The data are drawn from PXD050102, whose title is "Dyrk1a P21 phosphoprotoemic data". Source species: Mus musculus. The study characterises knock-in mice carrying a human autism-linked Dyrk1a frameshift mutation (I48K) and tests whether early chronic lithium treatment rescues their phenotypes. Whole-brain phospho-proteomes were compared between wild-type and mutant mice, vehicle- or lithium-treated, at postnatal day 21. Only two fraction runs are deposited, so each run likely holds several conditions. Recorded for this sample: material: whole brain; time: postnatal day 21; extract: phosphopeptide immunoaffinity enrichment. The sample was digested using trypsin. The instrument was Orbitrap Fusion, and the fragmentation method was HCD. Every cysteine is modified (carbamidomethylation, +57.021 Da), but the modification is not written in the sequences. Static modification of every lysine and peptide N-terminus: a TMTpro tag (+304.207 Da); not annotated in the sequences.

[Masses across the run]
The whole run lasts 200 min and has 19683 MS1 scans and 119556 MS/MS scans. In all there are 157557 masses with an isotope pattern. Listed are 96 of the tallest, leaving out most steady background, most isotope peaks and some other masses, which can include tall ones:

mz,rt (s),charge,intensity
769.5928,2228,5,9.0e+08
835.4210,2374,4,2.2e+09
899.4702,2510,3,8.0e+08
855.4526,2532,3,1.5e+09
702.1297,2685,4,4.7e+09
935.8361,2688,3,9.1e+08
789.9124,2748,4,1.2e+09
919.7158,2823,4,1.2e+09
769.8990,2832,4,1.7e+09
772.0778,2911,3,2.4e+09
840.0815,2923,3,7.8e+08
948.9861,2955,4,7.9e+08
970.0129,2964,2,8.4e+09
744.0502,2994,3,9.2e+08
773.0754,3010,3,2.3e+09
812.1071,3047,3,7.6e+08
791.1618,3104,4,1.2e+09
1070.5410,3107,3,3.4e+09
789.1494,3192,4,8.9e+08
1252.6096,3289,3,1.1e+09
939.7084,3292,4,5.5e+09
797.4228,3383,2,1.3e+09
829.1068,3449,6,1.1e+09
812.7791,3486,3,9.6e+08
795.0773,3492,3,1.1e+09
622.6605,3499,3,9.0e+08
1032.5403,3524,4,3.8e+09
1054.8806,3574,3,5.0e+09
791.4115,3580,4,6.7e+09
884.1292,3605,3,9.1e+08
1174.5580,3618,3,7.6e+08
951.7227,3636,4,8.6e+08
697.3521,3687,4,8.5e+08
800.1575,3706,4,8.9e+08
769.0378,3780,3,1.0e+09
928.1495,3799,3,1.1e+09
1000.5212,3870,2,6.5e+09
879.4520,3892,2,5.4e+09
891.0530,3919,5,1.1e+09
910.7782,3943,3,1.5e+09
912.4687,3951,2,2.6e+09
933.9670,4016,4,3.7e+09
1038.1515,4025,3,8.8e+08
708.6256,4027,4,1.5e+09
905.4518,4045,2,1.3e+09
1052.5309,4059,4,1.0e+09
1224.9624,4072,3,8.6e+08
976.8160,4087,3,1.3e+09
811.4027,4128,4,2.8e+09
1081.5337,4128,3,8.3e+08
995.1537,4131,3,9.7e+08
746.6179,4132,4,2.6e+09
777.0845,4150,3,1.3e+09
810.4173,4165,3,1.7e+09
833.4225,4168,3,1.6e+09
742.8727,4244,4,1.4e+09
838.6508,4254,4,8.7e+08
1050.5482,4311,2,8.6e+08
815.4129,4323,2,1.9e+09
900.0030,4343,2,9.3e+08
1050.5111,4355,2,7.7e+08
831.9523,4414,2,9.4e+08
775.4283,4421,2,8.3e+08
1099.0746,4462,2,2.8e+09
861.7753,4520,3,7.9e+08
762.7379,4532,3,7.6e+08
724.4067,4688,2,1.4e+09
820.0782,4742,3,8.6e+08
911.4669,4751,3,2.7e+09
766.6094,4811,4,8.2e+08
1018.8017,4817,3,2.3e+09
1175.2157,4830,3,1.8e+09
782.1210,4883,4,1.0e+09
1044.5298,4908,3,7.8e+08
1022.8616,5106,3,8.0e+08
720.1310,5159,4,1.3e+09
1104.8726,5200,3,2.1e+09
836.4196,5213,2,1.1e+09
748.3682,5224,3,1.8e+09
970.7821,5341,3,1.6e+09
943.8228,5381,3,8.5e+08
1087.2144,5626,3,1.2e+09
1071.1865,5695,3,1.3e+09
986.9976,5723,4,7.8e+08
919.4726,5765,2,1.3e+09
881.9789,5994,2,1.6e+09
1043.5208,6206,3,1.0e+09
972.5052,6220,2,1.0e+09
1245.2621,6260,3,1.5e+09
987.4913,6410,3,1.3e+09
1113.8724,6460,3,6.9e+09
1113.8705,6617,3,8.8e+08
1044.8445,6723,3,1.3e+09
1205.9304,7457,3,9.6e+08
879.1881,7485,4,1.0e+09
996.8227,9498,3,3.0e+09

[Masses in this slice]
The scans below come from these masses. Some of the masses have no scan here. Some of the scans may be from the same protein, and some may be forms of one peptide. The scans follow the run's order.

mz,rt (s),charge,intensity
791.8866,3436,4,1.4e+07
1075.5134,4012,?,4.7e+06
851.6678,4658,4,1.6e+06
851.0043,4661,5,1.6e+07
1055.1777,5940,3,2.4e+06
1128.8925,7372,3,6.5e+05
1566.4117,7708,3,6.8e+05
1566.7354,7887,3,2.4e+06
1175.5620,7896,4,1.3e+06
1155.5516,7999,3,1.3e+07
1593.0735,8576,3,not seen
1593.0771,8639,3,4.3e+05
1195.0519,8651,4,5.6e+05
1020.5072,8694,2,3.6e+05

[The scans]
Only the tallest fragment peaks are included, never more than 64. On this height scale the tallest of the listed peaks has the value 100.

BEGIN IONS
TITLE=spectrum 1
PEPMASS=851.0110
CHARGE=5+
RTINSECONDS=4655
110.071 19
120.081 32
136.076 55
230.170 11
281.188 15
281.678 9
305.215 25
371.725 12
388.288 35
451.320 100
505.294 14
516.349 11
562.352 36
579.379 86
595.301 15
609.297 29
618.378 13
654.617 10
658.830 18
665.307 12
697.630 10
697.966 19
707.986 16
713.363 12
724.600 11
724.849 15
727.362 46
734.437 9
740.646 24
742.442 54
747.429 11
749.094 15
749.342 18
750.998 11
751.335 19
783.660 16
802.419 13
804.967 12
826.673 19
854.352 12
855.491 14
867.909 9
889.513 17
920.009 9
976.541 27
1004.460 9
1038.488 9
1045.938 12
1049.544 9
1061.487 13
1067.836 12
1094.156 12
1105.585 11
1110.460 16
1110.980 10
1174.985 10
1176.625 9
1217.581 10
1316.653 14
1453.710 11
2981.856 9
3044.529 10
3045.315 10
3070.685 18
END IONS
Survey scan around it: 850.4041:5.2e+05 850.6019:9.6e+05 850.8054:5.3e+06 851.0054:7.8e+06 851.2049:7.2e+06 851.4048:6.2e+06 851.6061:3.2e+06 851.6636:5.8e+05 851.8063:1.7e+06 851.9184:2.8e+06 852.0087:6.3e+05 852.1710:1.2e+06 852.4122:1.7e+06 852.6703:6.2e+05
Proposed peptides:
#1 AELEEM(+15.99)EEVHPS(+79.97)DEEEEETKAESFYQK (prob. 0.90)
Source protein: Microtubule-associated protein 1A (Map1a, Q9QYR6)
What each peak is: immonium H at 110.071, immonium F at 120.081, immonium Y at 136.076, y2-NH3^2+ at 281.678, intact tag at 305.215, y3^2+ at 371.725, y1 at 451.320, b2 at 505.294, y2-NH3 at 562.352, y2 at 579.379, b3 at 618.378, ETKA internal at 734.437, y3 at 742.442, b4 at 747.429, y8^2+ at 804.967, y9^2+ at 855.491, y4 at 889.513, y10^2+ at 920.009, y5 at 976.541, y6 at 1105.585, y7 at 1176.625, b8-CH4SO at 1217.581, b9-CH4SO at 1316.653, b10-CH4SO at 1453.710

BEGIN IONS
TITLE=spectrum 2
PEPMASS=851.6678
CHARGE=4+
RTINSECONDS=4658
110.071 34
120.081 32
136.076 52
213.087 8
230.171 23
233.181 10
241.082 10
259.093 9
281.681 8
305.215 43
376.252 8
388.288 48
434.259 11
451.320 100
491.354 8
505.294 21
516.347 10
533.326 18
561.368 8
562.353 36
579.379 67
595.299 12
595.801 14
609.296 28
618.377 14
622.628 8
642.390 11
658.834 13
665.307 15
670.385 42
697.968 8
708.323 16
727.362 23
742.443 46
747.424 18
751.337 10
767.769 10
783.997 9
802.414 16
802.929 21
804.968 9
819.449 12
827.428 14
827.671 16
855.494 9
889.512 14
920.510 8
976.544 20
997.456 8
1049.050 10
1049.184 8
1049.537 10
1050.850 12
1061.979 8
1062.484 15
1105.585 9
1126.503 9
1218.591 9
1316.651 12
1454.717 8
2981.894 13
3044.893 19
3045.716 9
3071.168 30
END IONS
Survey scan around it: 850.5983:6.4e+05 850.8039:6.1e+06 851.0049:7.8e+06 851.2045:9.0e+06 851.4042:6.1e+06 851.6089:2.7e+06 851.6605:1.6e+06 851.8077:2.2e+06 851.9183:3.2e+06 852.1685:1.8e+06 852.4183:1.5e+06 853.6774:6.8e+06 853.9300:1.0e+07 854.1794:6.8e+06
Against scan 1, the neutral mass is about 847.38 Da lighter. The peaks in common include scan 1's y1, y2, y3, y4, y5, y6, y8^2+ and y9^2+.
Proposed peptides:
#1 EVHPS(+79.97)DEEEEETKAESFYQK (prob. 0.98)
Source protein: Microtubule-associated protein 1A (Map1a, Q9QYR6)
What each peak is: immonium H at 110.071, immonium F at 120.081, immonium Y at 136.076, EE-H2O internal at 241.082, EE internal at 259.093, y2-NH3^2+ at 281.681, intact tag at 305.215, b1 at 434.259, y1 at 451.320, b2 at 533.326, y2-H2O at 561.368, y2-NH3 at 562.353, y2 at 579.379, a3 at 642.390, b3 at 670.385, y3 at 742.443, y8^2+ at 804.968, y9^2+ at 855.494, y4 at 889.512, y5 at 976.544, y12^2+ at 1049.050, y6 at 1105.585

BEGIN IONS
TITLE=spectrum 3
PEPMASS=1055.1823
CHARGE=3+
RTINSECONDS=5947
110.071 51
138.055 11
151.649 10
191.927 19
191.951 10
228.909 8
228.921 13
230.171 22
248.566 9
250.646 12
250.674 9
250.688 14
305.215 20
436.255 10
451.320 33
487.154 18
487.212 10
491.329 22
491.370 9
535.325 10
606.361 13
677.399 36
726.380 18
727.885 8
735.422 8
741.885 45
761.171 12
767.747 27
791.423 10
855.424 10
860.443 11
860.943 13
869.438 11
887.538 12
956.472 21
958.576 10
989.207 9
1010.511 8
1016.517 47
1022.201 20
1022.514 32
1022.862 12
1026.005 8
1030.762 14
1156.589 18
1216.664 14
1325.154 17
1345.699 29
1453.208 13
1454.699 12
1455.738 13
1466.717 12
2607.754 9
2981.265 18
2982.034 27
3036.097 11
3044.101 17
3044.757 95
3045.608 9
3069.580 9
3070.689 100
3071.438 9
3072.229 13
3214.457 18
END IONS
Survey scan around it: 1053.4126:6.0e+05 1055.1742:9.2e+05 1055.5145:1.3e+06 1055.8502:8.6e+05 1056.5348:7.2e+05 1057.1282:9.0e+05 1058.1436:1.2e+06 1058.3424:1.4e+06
Proposed peptides:
#1 MVAAPLAEEEHVSS(+79.97)ATSITECDK (prob. 0.55)
#2 MVAAPLAEEEHVS(+79.97)SATSITECDK (prob. 0.35)
#3 MVAAPLAEEEHVSSAT(+79.97)SITECDK (prob. 0.05)
These differ only in where the modification sits.
Source protein: Microtubule-associated protein 1A (Map1a, Q9QYR6)
What each peak is under the best match: immonium H at 110.071, intact tag at 305.215, b1 at 436.255, y1 at 451.320, b2 at 535.325, b3 at 606.361, b4 at 677.399, y3 at 726.380, b11^2+ at 741.885, b12^2+ at 791.423, y4 at 855.424, b6 at 887.538, y5 at 956.472, b7 at 958.576, precursor-H3PO4^3+ at 1022.514, y7 at 1156.589, b9 at 1216.664, b10 at 1345.699

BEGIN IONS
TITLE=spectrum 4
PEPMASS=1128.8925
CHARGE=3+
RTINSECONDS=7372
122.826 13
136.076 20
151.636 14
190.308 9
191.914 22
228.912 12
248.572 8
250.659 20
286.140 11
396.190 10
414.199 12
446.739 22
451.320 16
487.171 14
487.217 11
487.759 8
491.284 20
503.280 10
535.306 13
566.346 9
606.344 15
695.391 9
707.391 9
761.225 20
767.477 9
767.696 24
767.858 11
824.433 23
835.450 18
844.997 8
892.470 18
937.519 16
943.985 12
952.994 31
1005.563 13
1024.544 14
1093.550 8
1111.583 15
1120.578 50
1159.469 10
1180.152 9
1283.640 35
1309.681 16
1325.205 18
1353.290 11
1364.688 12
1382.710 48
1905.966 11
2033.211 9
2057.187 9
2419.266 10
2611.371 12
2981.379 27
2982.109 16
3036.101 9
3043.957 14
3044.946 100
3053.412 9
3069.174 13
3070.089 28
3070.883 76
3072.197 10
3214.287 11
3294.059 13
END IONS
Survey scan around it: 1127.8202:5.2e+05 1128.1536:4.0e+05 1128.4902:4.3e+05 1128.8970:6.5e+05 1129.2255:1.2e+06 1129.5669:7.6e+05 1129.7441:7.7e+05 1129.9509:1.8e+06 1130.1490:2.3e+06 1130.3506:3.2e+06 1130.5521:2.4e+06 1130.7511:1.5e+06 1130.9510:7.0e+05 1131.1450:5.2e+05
Proposed peptides:
#1 TEATQGLDYVPSAGTIS(+79.97)PTSSLEEDK (prob. 0.75)
#2 TEATQGLDYVPS(+79.97)AGTISPTSSLEEDK (prob. 0.15)
#3 TEATQGLDYVPSAGT(+79.97)ISPTSSLEEDK (prob. 0.10)
These differ only in where the modification sits.
Source protein: Microtubule-associated protein 1A (Map1a, Q9QYR6)
What each peak is under the best match: immonium Y at 136.076, GLD internal at 286.140, QGLD internal at 414.199, y1 at 451.320, b2 at 535.306, y2 at 566.346, b3 at 606.344, y3 at 695.391, b4 at 707.391, y4 at 824.433, b5 at 835.450, b6 at 892.470, y5 at 937.519, y16-H3PO4^2+ at 952.994, b7 at 1005.563, y6 at 1024.544, y7 at 1111.583, b8 at 1120.578, b9 at 1283.640, y9 at 1309.681, b10-H2O at 1364.688, b10 at 1382.710

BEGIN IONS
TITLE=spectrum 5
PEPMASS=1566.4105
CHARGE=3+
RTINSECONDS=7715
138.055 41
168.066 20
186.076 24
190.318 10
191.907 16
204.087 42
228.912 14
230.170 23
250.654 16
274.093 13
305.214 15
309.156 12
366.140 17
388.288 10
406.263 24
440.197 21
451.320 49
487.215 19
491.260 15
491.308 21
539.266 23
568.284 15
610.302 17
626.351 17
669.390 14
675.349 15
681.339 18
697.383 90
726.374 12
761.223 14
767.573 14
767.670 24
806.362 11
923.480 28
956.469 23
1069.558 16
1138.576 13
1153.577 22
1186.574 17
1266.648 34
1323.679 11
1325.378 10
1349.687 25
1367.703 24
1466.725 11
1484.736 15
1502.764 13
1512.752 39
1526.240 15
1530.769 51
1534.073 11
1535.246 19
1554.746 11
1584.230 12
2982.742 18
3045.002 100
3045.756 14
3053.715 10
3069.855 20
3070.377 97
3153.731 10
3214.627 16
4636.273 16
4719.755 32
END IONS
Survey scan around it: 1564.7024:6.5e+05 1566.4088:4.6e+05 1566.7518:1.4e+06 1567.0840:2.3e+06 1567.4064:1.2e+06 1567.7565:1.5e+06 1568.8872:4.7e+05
Proposed peptides:
#1 TYGAPETELTYPPNMVAAPLAEEEHVSSATS(+79.97)ITECDK (prob. 0.75)
#2 TYGAPETELTYPPNMVAAPLAEEEHVSS(+79.97)ATSITECDK (prob. 0.05)
#3 TYGAPETELTYPPNMVAAPLAEEEHVS(+79.97)SATSITECDK (prob. 0.05)
#4 something unlisted (prob. 0.15)
These differ only in where the modification sits.
Source protein: Microtubule-associated protein 1A (Map1a, Q9QYR6)
What each peak is under the best match: intact tag at 305.214, PPN internal at 309.156, b1 at 406.263, PPNM internal at 440.197, y1 at 451.320, PPNMV internal at 539.266, PPNMVA internal at 610.302, b3 at 626.351, a4 at 669.390, b4 at 697.383, y3 at 726.374, b6 at 923.480, y5 at 956.469, y6 at 1069.558, y7-H3PO4 at 1138.576, b8 at 1153.577, b9 at 1266.648, b10-H2O at 1349.687, b10 at 1367.703, y11-H3PO4 at 1484.736, a11 at 1502.764, b11-H2O at 1512.752, b11 at 1530.769, y26-H3PO4^2+ at 1535.246, y26^2+ at 1584.230, y25 at 3070.377

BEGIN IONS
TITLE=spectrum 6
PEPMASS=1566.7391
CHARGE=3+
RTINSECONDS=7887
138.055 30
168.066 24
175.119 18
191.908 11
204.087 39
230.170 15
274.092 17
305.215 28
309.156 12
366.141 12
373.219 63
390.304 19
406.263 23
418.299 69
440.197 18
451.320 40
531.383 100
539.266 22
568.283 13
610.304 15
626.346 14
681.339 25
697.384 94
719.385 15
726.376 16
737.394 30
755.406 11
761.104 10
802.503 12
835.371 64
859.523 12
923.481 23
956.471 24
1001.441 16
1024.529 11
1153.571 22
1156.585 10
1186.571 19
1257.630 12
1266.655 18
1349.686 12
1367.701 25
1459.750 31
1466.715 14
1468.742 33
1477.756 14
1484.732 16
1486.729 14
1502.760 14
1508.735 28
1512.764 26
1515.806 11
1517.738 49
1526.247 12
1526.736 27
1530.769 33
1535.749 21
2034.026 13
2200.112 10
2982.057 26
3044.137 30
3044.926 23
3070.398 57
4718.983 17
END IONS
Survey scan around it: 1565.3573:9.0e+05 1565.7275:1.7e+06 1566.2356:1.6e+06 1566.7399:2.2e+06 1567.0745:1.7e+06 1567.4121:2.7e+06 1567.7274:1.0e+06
Proposed peptides:
#1 TYGAPETELTYPPNMVAAPLAEEEHVSS(+79.97)ATSITECDK with an M+1 precursor (prob. 0.50)
#2 TYGAPETELTYPPNMVAAPLAEEEHVS(+79.97)SATSITECDK with an M+1 precursor (prob. 0.35)
#3 TYGAPETELTYPPN(+0.98)MVAAPLAEEEHVS(+79.97)SATSITECDK (prob. 0.05)
Source protein: Microtubule-associated protein 1A (Map1a, Q9QYR6)
What each peak is under the best match: intact tag at 305.215, PPN internal at 309.156, b1 at 406.263, PPNM internal at 440.197, y1 at 451.320, PPNMV internal at 539.266, PPNMVA internal at 610.304, b3 at 626.346, b4 at 697.384, y3 at 726.376, b6 at 923.481, y5 at 956.471, b7 at 1024.529, b8 at 1153.571, y7 at 1156.585, y8 at 1257.630, b9 at 1266.655, b10-H2O at 1349.686, b10 at 1367.701, y11-H3PO4 at 1484.732, y25-H3PO4^2+ at 1486.729, b25^2+ at 1508.735, b11-H2O at 1512.764, b11 at 1530.769, y25 at 3070.398

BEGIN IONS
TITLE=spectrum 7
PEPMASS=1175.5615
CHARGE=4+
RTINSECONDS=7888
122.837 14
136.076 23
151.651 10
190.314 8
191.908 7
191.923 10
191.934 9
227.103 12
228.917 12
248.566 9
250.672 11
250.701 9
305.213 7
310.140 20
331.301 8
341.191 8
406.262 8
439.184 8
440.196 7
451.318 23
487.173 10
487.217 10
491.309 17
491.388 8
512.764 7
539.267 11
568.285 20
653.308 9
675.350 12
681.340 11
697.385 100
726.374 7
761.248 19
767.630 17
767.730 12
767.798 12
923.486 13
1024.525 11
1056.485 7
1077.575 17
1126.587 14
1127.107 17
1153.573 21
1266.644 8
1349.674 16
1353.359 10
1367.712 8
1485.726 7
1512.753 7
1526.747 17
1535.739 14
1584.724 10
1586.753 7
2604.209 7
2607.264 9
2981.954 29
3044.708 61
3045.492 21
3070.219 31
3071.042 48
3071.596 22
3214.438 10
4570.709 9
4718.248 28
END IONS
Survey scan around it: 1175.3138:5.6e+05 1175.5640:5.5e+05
Proposed peptides:
#1 TYGAPETELT(+79.97)YPPNMVAAPLAEEEHVSSATSITECDK with an M+2 precursor (prob. 0.20)
#2 TYGAPETELTYPPNMVAAPLAEEEHVS(+79.97)SATSITECDK with an M+2 precursor (prob. 0.15)
#3 TYGAPETELTYPPNMVAAPLAEEEHVSS(+79.97)ATSITECDK with an M+2 precursor (prob. 0.15)
#4 TYGAPETELTYPPNMVAAPLAEEEHVSSATS(+79.97)ITECDK with an M+2 precursor (prob. 0.15)
#5 something unlisted (prob. 0.35)
These differ only in where the modification sits.
Source protein: Microtubule-associated protein 1A (Map1a, Q9QYR6), if the peptide is right
What each peak is under the best match: immonium Y at 136.076, intact tag at 305.213, b1 at 406.262, PPNM internal at 440.196, y1 at 451.318, PPNMV internal at 539.267, b4 at 697.385, y3 at 726.374, b6 at 923.486, b7 at 1024.525, b8 at 1153.573, b9 at 1266.644, b10-H3PO4 at 1349.674, y11-NH3 at 1485.726, b11-H3PO4 at 1512.753, y26-NH3^2+ at 1535.739

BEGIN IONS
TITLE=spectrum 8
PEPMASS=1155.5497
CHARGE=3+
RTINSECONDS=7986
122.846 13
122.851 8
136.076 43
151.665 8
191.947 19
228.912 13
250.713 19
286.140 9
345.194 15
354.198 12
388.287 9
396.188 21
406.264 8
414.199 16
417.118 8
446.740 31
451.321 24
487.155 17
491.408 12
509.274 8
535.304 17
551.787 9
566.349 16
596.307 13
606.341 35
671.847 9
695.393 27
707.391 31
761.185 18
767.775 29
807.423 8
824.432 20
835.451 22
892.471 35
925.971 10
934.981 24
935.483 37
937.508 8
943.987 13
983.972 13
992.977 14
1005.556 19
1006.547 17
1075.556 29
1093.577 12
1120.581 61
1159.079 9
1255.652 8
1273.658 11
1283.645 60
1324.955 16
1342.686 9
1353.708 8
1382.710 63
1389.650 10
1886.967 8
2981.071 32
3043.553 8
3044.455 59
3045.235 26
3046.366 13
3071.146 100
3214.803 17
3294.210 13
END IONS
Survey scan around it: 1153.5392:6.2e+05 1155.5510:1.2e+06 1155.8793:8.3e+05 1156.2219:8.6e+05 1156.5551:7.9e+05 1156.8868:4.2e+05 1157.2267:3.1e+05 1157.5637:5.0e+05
Proposed peptides:
#1 TEATQGLDYVPSAGTIS(+79.97)PTSS(+79.97)LEEDK (prob. 0.75)
#2 TEATQGLDYVPS(+79.97)AGTISPTSS(+79.97)LEEDK (prob. 0.10)
#3 TEATQGLDYVPSAGT(+79.97)ISPTSS(+79.97)LEEDK (prob. 0.05)
#4 TEATQGLDYVPSAGTIS(+79.97)PTS(+79.97)SLEEDK (prob. 0.05)
These differ only in where the modification sits.
Source protein: Microtubule-associated protein 1A (Map1a, Q9QYR6)
What each peak is under the best match: immonium Y at 136.076, GLD internal at 286.140, b1 at 406.264, QGLD internal at 414.199, y1 at 451.321, b2 at 535.304, y2 at 566.349, b3 at 606.341, y3 at 695.393, b4 at 707.391, y4 at 824.432, b5 at 835.451, b6 at 892.471, y16-H3PO4^2+ at 992.977, b7 at 1005.556, y6-H3PO4 at 1006.547, y7-H3PO4 at 1093.577, b8 at 1120.581, a9 at 1255.652, b9 at 1283.645, b10 at 1382.710, y9 at 1389.650

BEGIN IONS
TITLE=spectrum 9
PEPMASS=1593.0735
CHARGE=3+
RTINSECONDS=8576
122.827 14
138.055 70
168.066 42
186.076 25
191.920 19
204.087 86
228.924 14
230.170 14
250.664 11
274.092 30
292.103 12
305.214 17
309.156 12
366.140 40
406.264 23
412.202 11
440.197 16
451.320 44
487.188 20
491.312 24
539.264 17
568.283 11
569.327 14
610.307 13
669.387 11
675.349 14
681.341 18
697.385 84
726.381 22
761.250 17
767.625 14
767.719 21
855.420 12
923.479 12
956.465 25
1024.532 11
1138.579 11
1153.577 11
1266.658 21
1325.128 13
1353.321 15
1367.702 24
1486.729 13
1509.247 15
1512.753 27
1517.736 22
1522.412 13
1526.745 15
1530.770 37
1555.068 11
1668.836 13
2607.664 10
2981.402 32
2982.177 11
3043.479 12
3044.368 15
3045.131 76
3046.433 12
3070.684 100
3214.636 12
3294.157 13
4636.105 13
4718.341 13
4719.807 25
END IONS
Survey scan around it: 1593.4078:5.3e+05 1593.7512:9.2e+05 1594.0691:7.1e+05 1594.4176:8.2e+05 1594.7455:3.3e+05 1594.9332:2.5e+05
Proposed peptides:
#1 TYGAPETELTYPPNMVAAPLAEEEHVS(+79.97)SATS(+79.97)ITECDK (prob. 0.35)
#2 TYGAPETELTYPPNMVAAPLAEEEHVSS(+79.97)ATS(+79.97)ITECDK (prob. 0.30)
#3 TYGAPETELTYPPNMVAAPLAEEEHVSSAT(+79.97)S(+79.97)ITECDK (prob. 0.10)
#4 something unlisted (prob. 0.25)
These differ only in where the modification sits.
Source protein: Microtubule-associated protein 1A (Map1a, Q9QYR6), if the peptide is right
What each peak is under the best match: intact tag at 305.214, PPN internal at 309.156, b1 at 406.264, PPNM internal at 440.197, y1 at 451.320, PPNMV internal at 539.264, b2 at 569.327, PPNMVA internal at 610.307, a4 at 669.387, b4 at 697.385, y3 at 726.381, y4 at 855.420, b6 at 923.479, y5 at 956.465, b7 at 1024.532, y7-H3PO4 at 1138.579, b8 at 1153.577, b9 at 1266.658, b10 at 1367.702, b11-H2O at 1512.753, b11 at 1530.770

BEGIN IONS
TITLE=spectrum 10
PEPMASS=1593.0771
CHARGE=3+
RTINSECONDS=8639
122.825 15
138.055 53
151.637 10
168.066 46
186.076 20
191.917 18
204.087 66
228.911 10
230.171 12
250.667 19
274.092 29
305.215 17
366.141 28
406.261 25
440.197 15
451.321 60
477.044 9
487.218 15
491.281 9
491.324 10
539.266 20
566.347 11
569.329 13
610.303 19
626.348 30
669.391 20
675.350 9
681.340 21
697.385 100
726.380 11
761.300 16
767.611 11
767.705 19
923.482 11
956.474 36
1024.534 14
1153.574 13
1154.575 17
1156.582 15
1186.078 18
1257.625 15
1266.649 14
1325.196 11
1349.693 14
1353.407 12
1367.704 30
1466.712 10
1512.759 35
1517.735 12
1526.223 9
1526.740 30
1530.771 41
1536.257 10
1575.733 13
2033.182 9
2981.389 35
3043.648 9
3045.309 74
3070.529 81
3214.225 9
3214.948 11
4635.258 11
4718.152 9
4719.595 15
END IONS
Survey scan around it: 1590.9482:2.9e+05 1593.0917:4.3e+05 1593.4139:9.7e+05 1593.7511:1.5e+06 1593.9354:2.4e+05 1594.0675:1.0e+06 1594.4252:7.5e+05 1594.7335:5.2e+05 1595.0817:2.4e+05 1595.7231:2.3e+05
Proposed peptides:
#1 TYGAPETELTYPPNMVAAPLAEEEHVS(+79.97)S(+79.97)ATSITECDK (prob. 0.85)
#2 something unlisted (prob. 0.15)
Source protein: Microtubule-associated protein 1A (Map1a, Q9QYR6)
What each peak is: intact tag at 305.215, b1 at 406.261, PPNM internal at 440.197, y1 at 451.321, PPNMV internal at 539.266, y2 at 566.347, b2 at 569.329, PPNMVA internal at 610.303, b3 at 626.348, a4 at 669.391, b4 at 697.385, y3 at 726.380, b6 at 923.482, y5 at 956.474, b7 at 1024.534, b8 at 1153.574, b8 M+1 at 1154.575, y7 at 1156.582, y8 at 1257.625, b9 at 1266.649, b10-H2O at 1349.693, b10 at 1367.704, b11-H2O at 1512.759, b11 at 1530.771

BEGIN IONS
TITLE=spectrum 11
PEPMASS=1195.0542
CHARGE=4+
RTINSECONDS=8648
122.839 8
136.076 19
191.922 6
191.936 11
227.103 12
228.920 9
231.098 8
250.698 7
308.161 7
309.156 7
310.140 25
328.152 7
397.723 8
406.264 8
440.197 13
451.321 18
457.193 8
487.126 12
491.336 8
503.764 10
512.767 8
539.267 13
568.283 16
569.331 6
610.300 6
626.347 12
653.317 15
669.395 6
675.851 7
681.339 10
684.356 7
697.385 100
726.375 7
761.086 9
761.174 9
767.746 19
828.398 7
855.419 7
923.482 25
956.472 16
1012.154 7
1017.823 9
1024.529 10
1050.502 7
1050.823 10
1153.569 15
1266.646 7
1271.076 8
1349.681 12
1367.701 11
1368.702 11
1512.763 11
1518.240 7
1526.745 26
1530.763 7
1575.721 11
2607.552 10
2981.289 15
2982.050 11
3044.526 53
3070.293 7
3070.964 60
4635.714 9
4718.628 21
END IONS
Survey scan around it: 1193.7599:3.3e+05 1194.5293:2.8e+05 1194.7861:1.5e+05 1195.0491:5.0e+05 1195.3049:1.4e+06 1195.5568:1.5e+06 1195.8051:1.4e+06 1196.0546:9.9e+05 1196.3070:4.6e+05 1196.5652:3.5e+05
Proposed peptides:
#1 TYGAPETELTYPPNMVAAPLAEEEHVS(+79.97)SATS(+79.97)ITECDK (prob. 0.20)
#2 TYGAPETELTYPPNMVAAPLAEEEHVS(+79.97)S(+79.97)ATSITECDK (prob. 0.20)
#3 TYGAPETELTYPPNMVAAPLAEEEHVSS(+79.97)ATS(+79.97)ITECDK (prob. 0.20)
#4 TYGAPETELTYPPNMVAAPLAEEEHVS(+79.97)SAT(+79.97)SITECDK (prob. 0.10)
#5 something unlisted (prob. 0.30)
These differ only in where the modification sits.
Source protein: Microtubule-associated protein 1A (Map1a, Q9QYR6), if the peptide is right
What each peak is under the best match: immonium Y at 136.076, PPN internal at 309.156, PET-H2O internal at 310.140, PET internal at 328.152, b1 at 406.264, PPNM internal at 440.197, y1 at 451.321, PETE internal at 457.193, PPNMV internal at 539.267, b2 at 569.331, PPNMVA internal at 610.300, b3 at 626.347, a4 at 669.395, b4 at 697.385, y3 at 726.375, y4 at 855.419, b6 at 923.482, y5 at 956.472, b7 at 1024.529, b8 at 1153.569, b9 at 1266.646, b10-H2O at 1349.681, b10 at 1367.701, b10 M+1 at 1368.702, b11-H2O at 1512.763, b11 at 1530.763

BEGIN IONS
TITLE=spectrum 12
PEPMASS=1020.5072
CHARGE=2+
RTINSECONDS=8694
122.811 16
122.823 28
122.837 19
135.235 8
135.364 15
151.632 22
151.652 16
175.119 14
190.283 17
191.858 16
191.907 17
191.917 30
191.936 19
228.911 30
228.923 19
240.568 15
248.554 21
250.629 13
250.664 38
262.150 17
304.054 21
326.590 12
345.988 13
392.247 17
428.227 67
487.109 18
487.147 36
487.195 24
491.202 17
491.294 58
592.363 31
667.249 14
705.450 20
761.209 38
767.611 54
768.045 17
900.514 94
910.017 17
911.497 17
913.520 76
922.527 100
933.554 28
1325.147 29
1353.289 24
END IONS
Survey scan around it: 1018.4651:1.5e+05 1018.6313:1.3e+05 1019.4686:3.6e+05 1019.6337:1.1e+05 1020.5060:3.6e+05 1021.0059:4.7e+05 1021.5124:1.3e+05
Proposed peptides:
#1 SSLLLDT(+79.97)VTSIPS(+79.97)SR (prob. 0.60)
#2 SSLLLDTVTS(+79.97)IPS(+79.97)SR (prob. 0.20)
#3 SSLLLDTVT(+79.97)SIPS(+79.97)SR (prob. 0.10)
#4 SSLLLDT(+79.97)VTSIPSS(+79.97)R (prob. 0.05)
These differ only in where the modification sits.
Source protein: Microtubule-associated protein 1A (Map1a, Q9QYR6)
What each peak is under the best match: y1 at 175.119, y2 at 262.150, b1 at 392.247, y4-H3PO4 at 428.227, b3 at 592.363, b4 at 705.450, b6 at 933.554

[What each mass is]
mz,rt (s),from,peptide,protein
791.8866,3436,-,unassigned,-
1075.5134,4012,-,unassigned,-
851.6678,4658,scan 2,EVHPS(+79.97)DEEEEETKAESFYQK,Map1a
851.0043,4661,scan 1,AELEEM(+15.99)EEVHPS(+79.97)DEEEEETKAESFYQK,Map1a
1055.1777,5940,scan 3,MVAAPLAEEEHVSS(+79.97)ATSITECDK (site uncertain),Map1a
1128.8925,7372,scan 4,TEATQGLDYVPSAGTIS(+79.97)PTSSLEEDK (site uncertain),Map1a
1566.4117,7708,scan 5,TYGAPETELTYPPNMVAAPLAEEEHVSSATS(+79.97)ITECDK (site uncertain),Map1a
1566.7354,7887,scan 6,TYGAPETELTYPPNMVAAPLAEEEHVSS(+79.97)ATSITECDK with an M+1 precursor (modification uncertain),Map1a
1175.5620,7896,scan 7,TYGAPETELT(+79.97)YPPNMVAAPLAEEEHVSSATSITECDK with an M+2 precursor (only a guess),"Map1a, if the peptide is right"
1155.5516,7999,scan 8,TEATQGLDYVPSAGTIS(+79.97)PTSS(+79.97)LEEDK (site uncertain),Map1a
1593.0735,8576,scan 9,TYGAPETELTYPPNMVAAPLAEEEHVS(+79.97)SATS(+79.97)ITECDK (only a guess),"Map1a, if the peptide is right"
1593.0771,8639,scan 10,TYGAPETELTYPPNMVAAPLAEEEHVS(+79.97)S(+79.97)ATSITECDK,Map1a
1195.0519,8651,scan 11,TYGAPETELTYPPNMVAAPLAEEEHVS(+79.97)SATS(+79.97)ITECDK (only a guess),"Map1a, if the peptide is right"
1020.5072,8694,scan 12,SSLLLDT(+79.97)VTSIPS(+79.97)SR (site uncertain),Map1a

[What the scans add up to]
- Scans 1, 2, 3, 4, 5, 6, 8, 10 and 12: 6 peptides of Microtubule-associated protein 1A (Map1a, Q9QYR6). These scans cover residues 656-682, 800-836 and 864-904 of its 2776 residues. Scans 7, 9 and 11 may belong here too.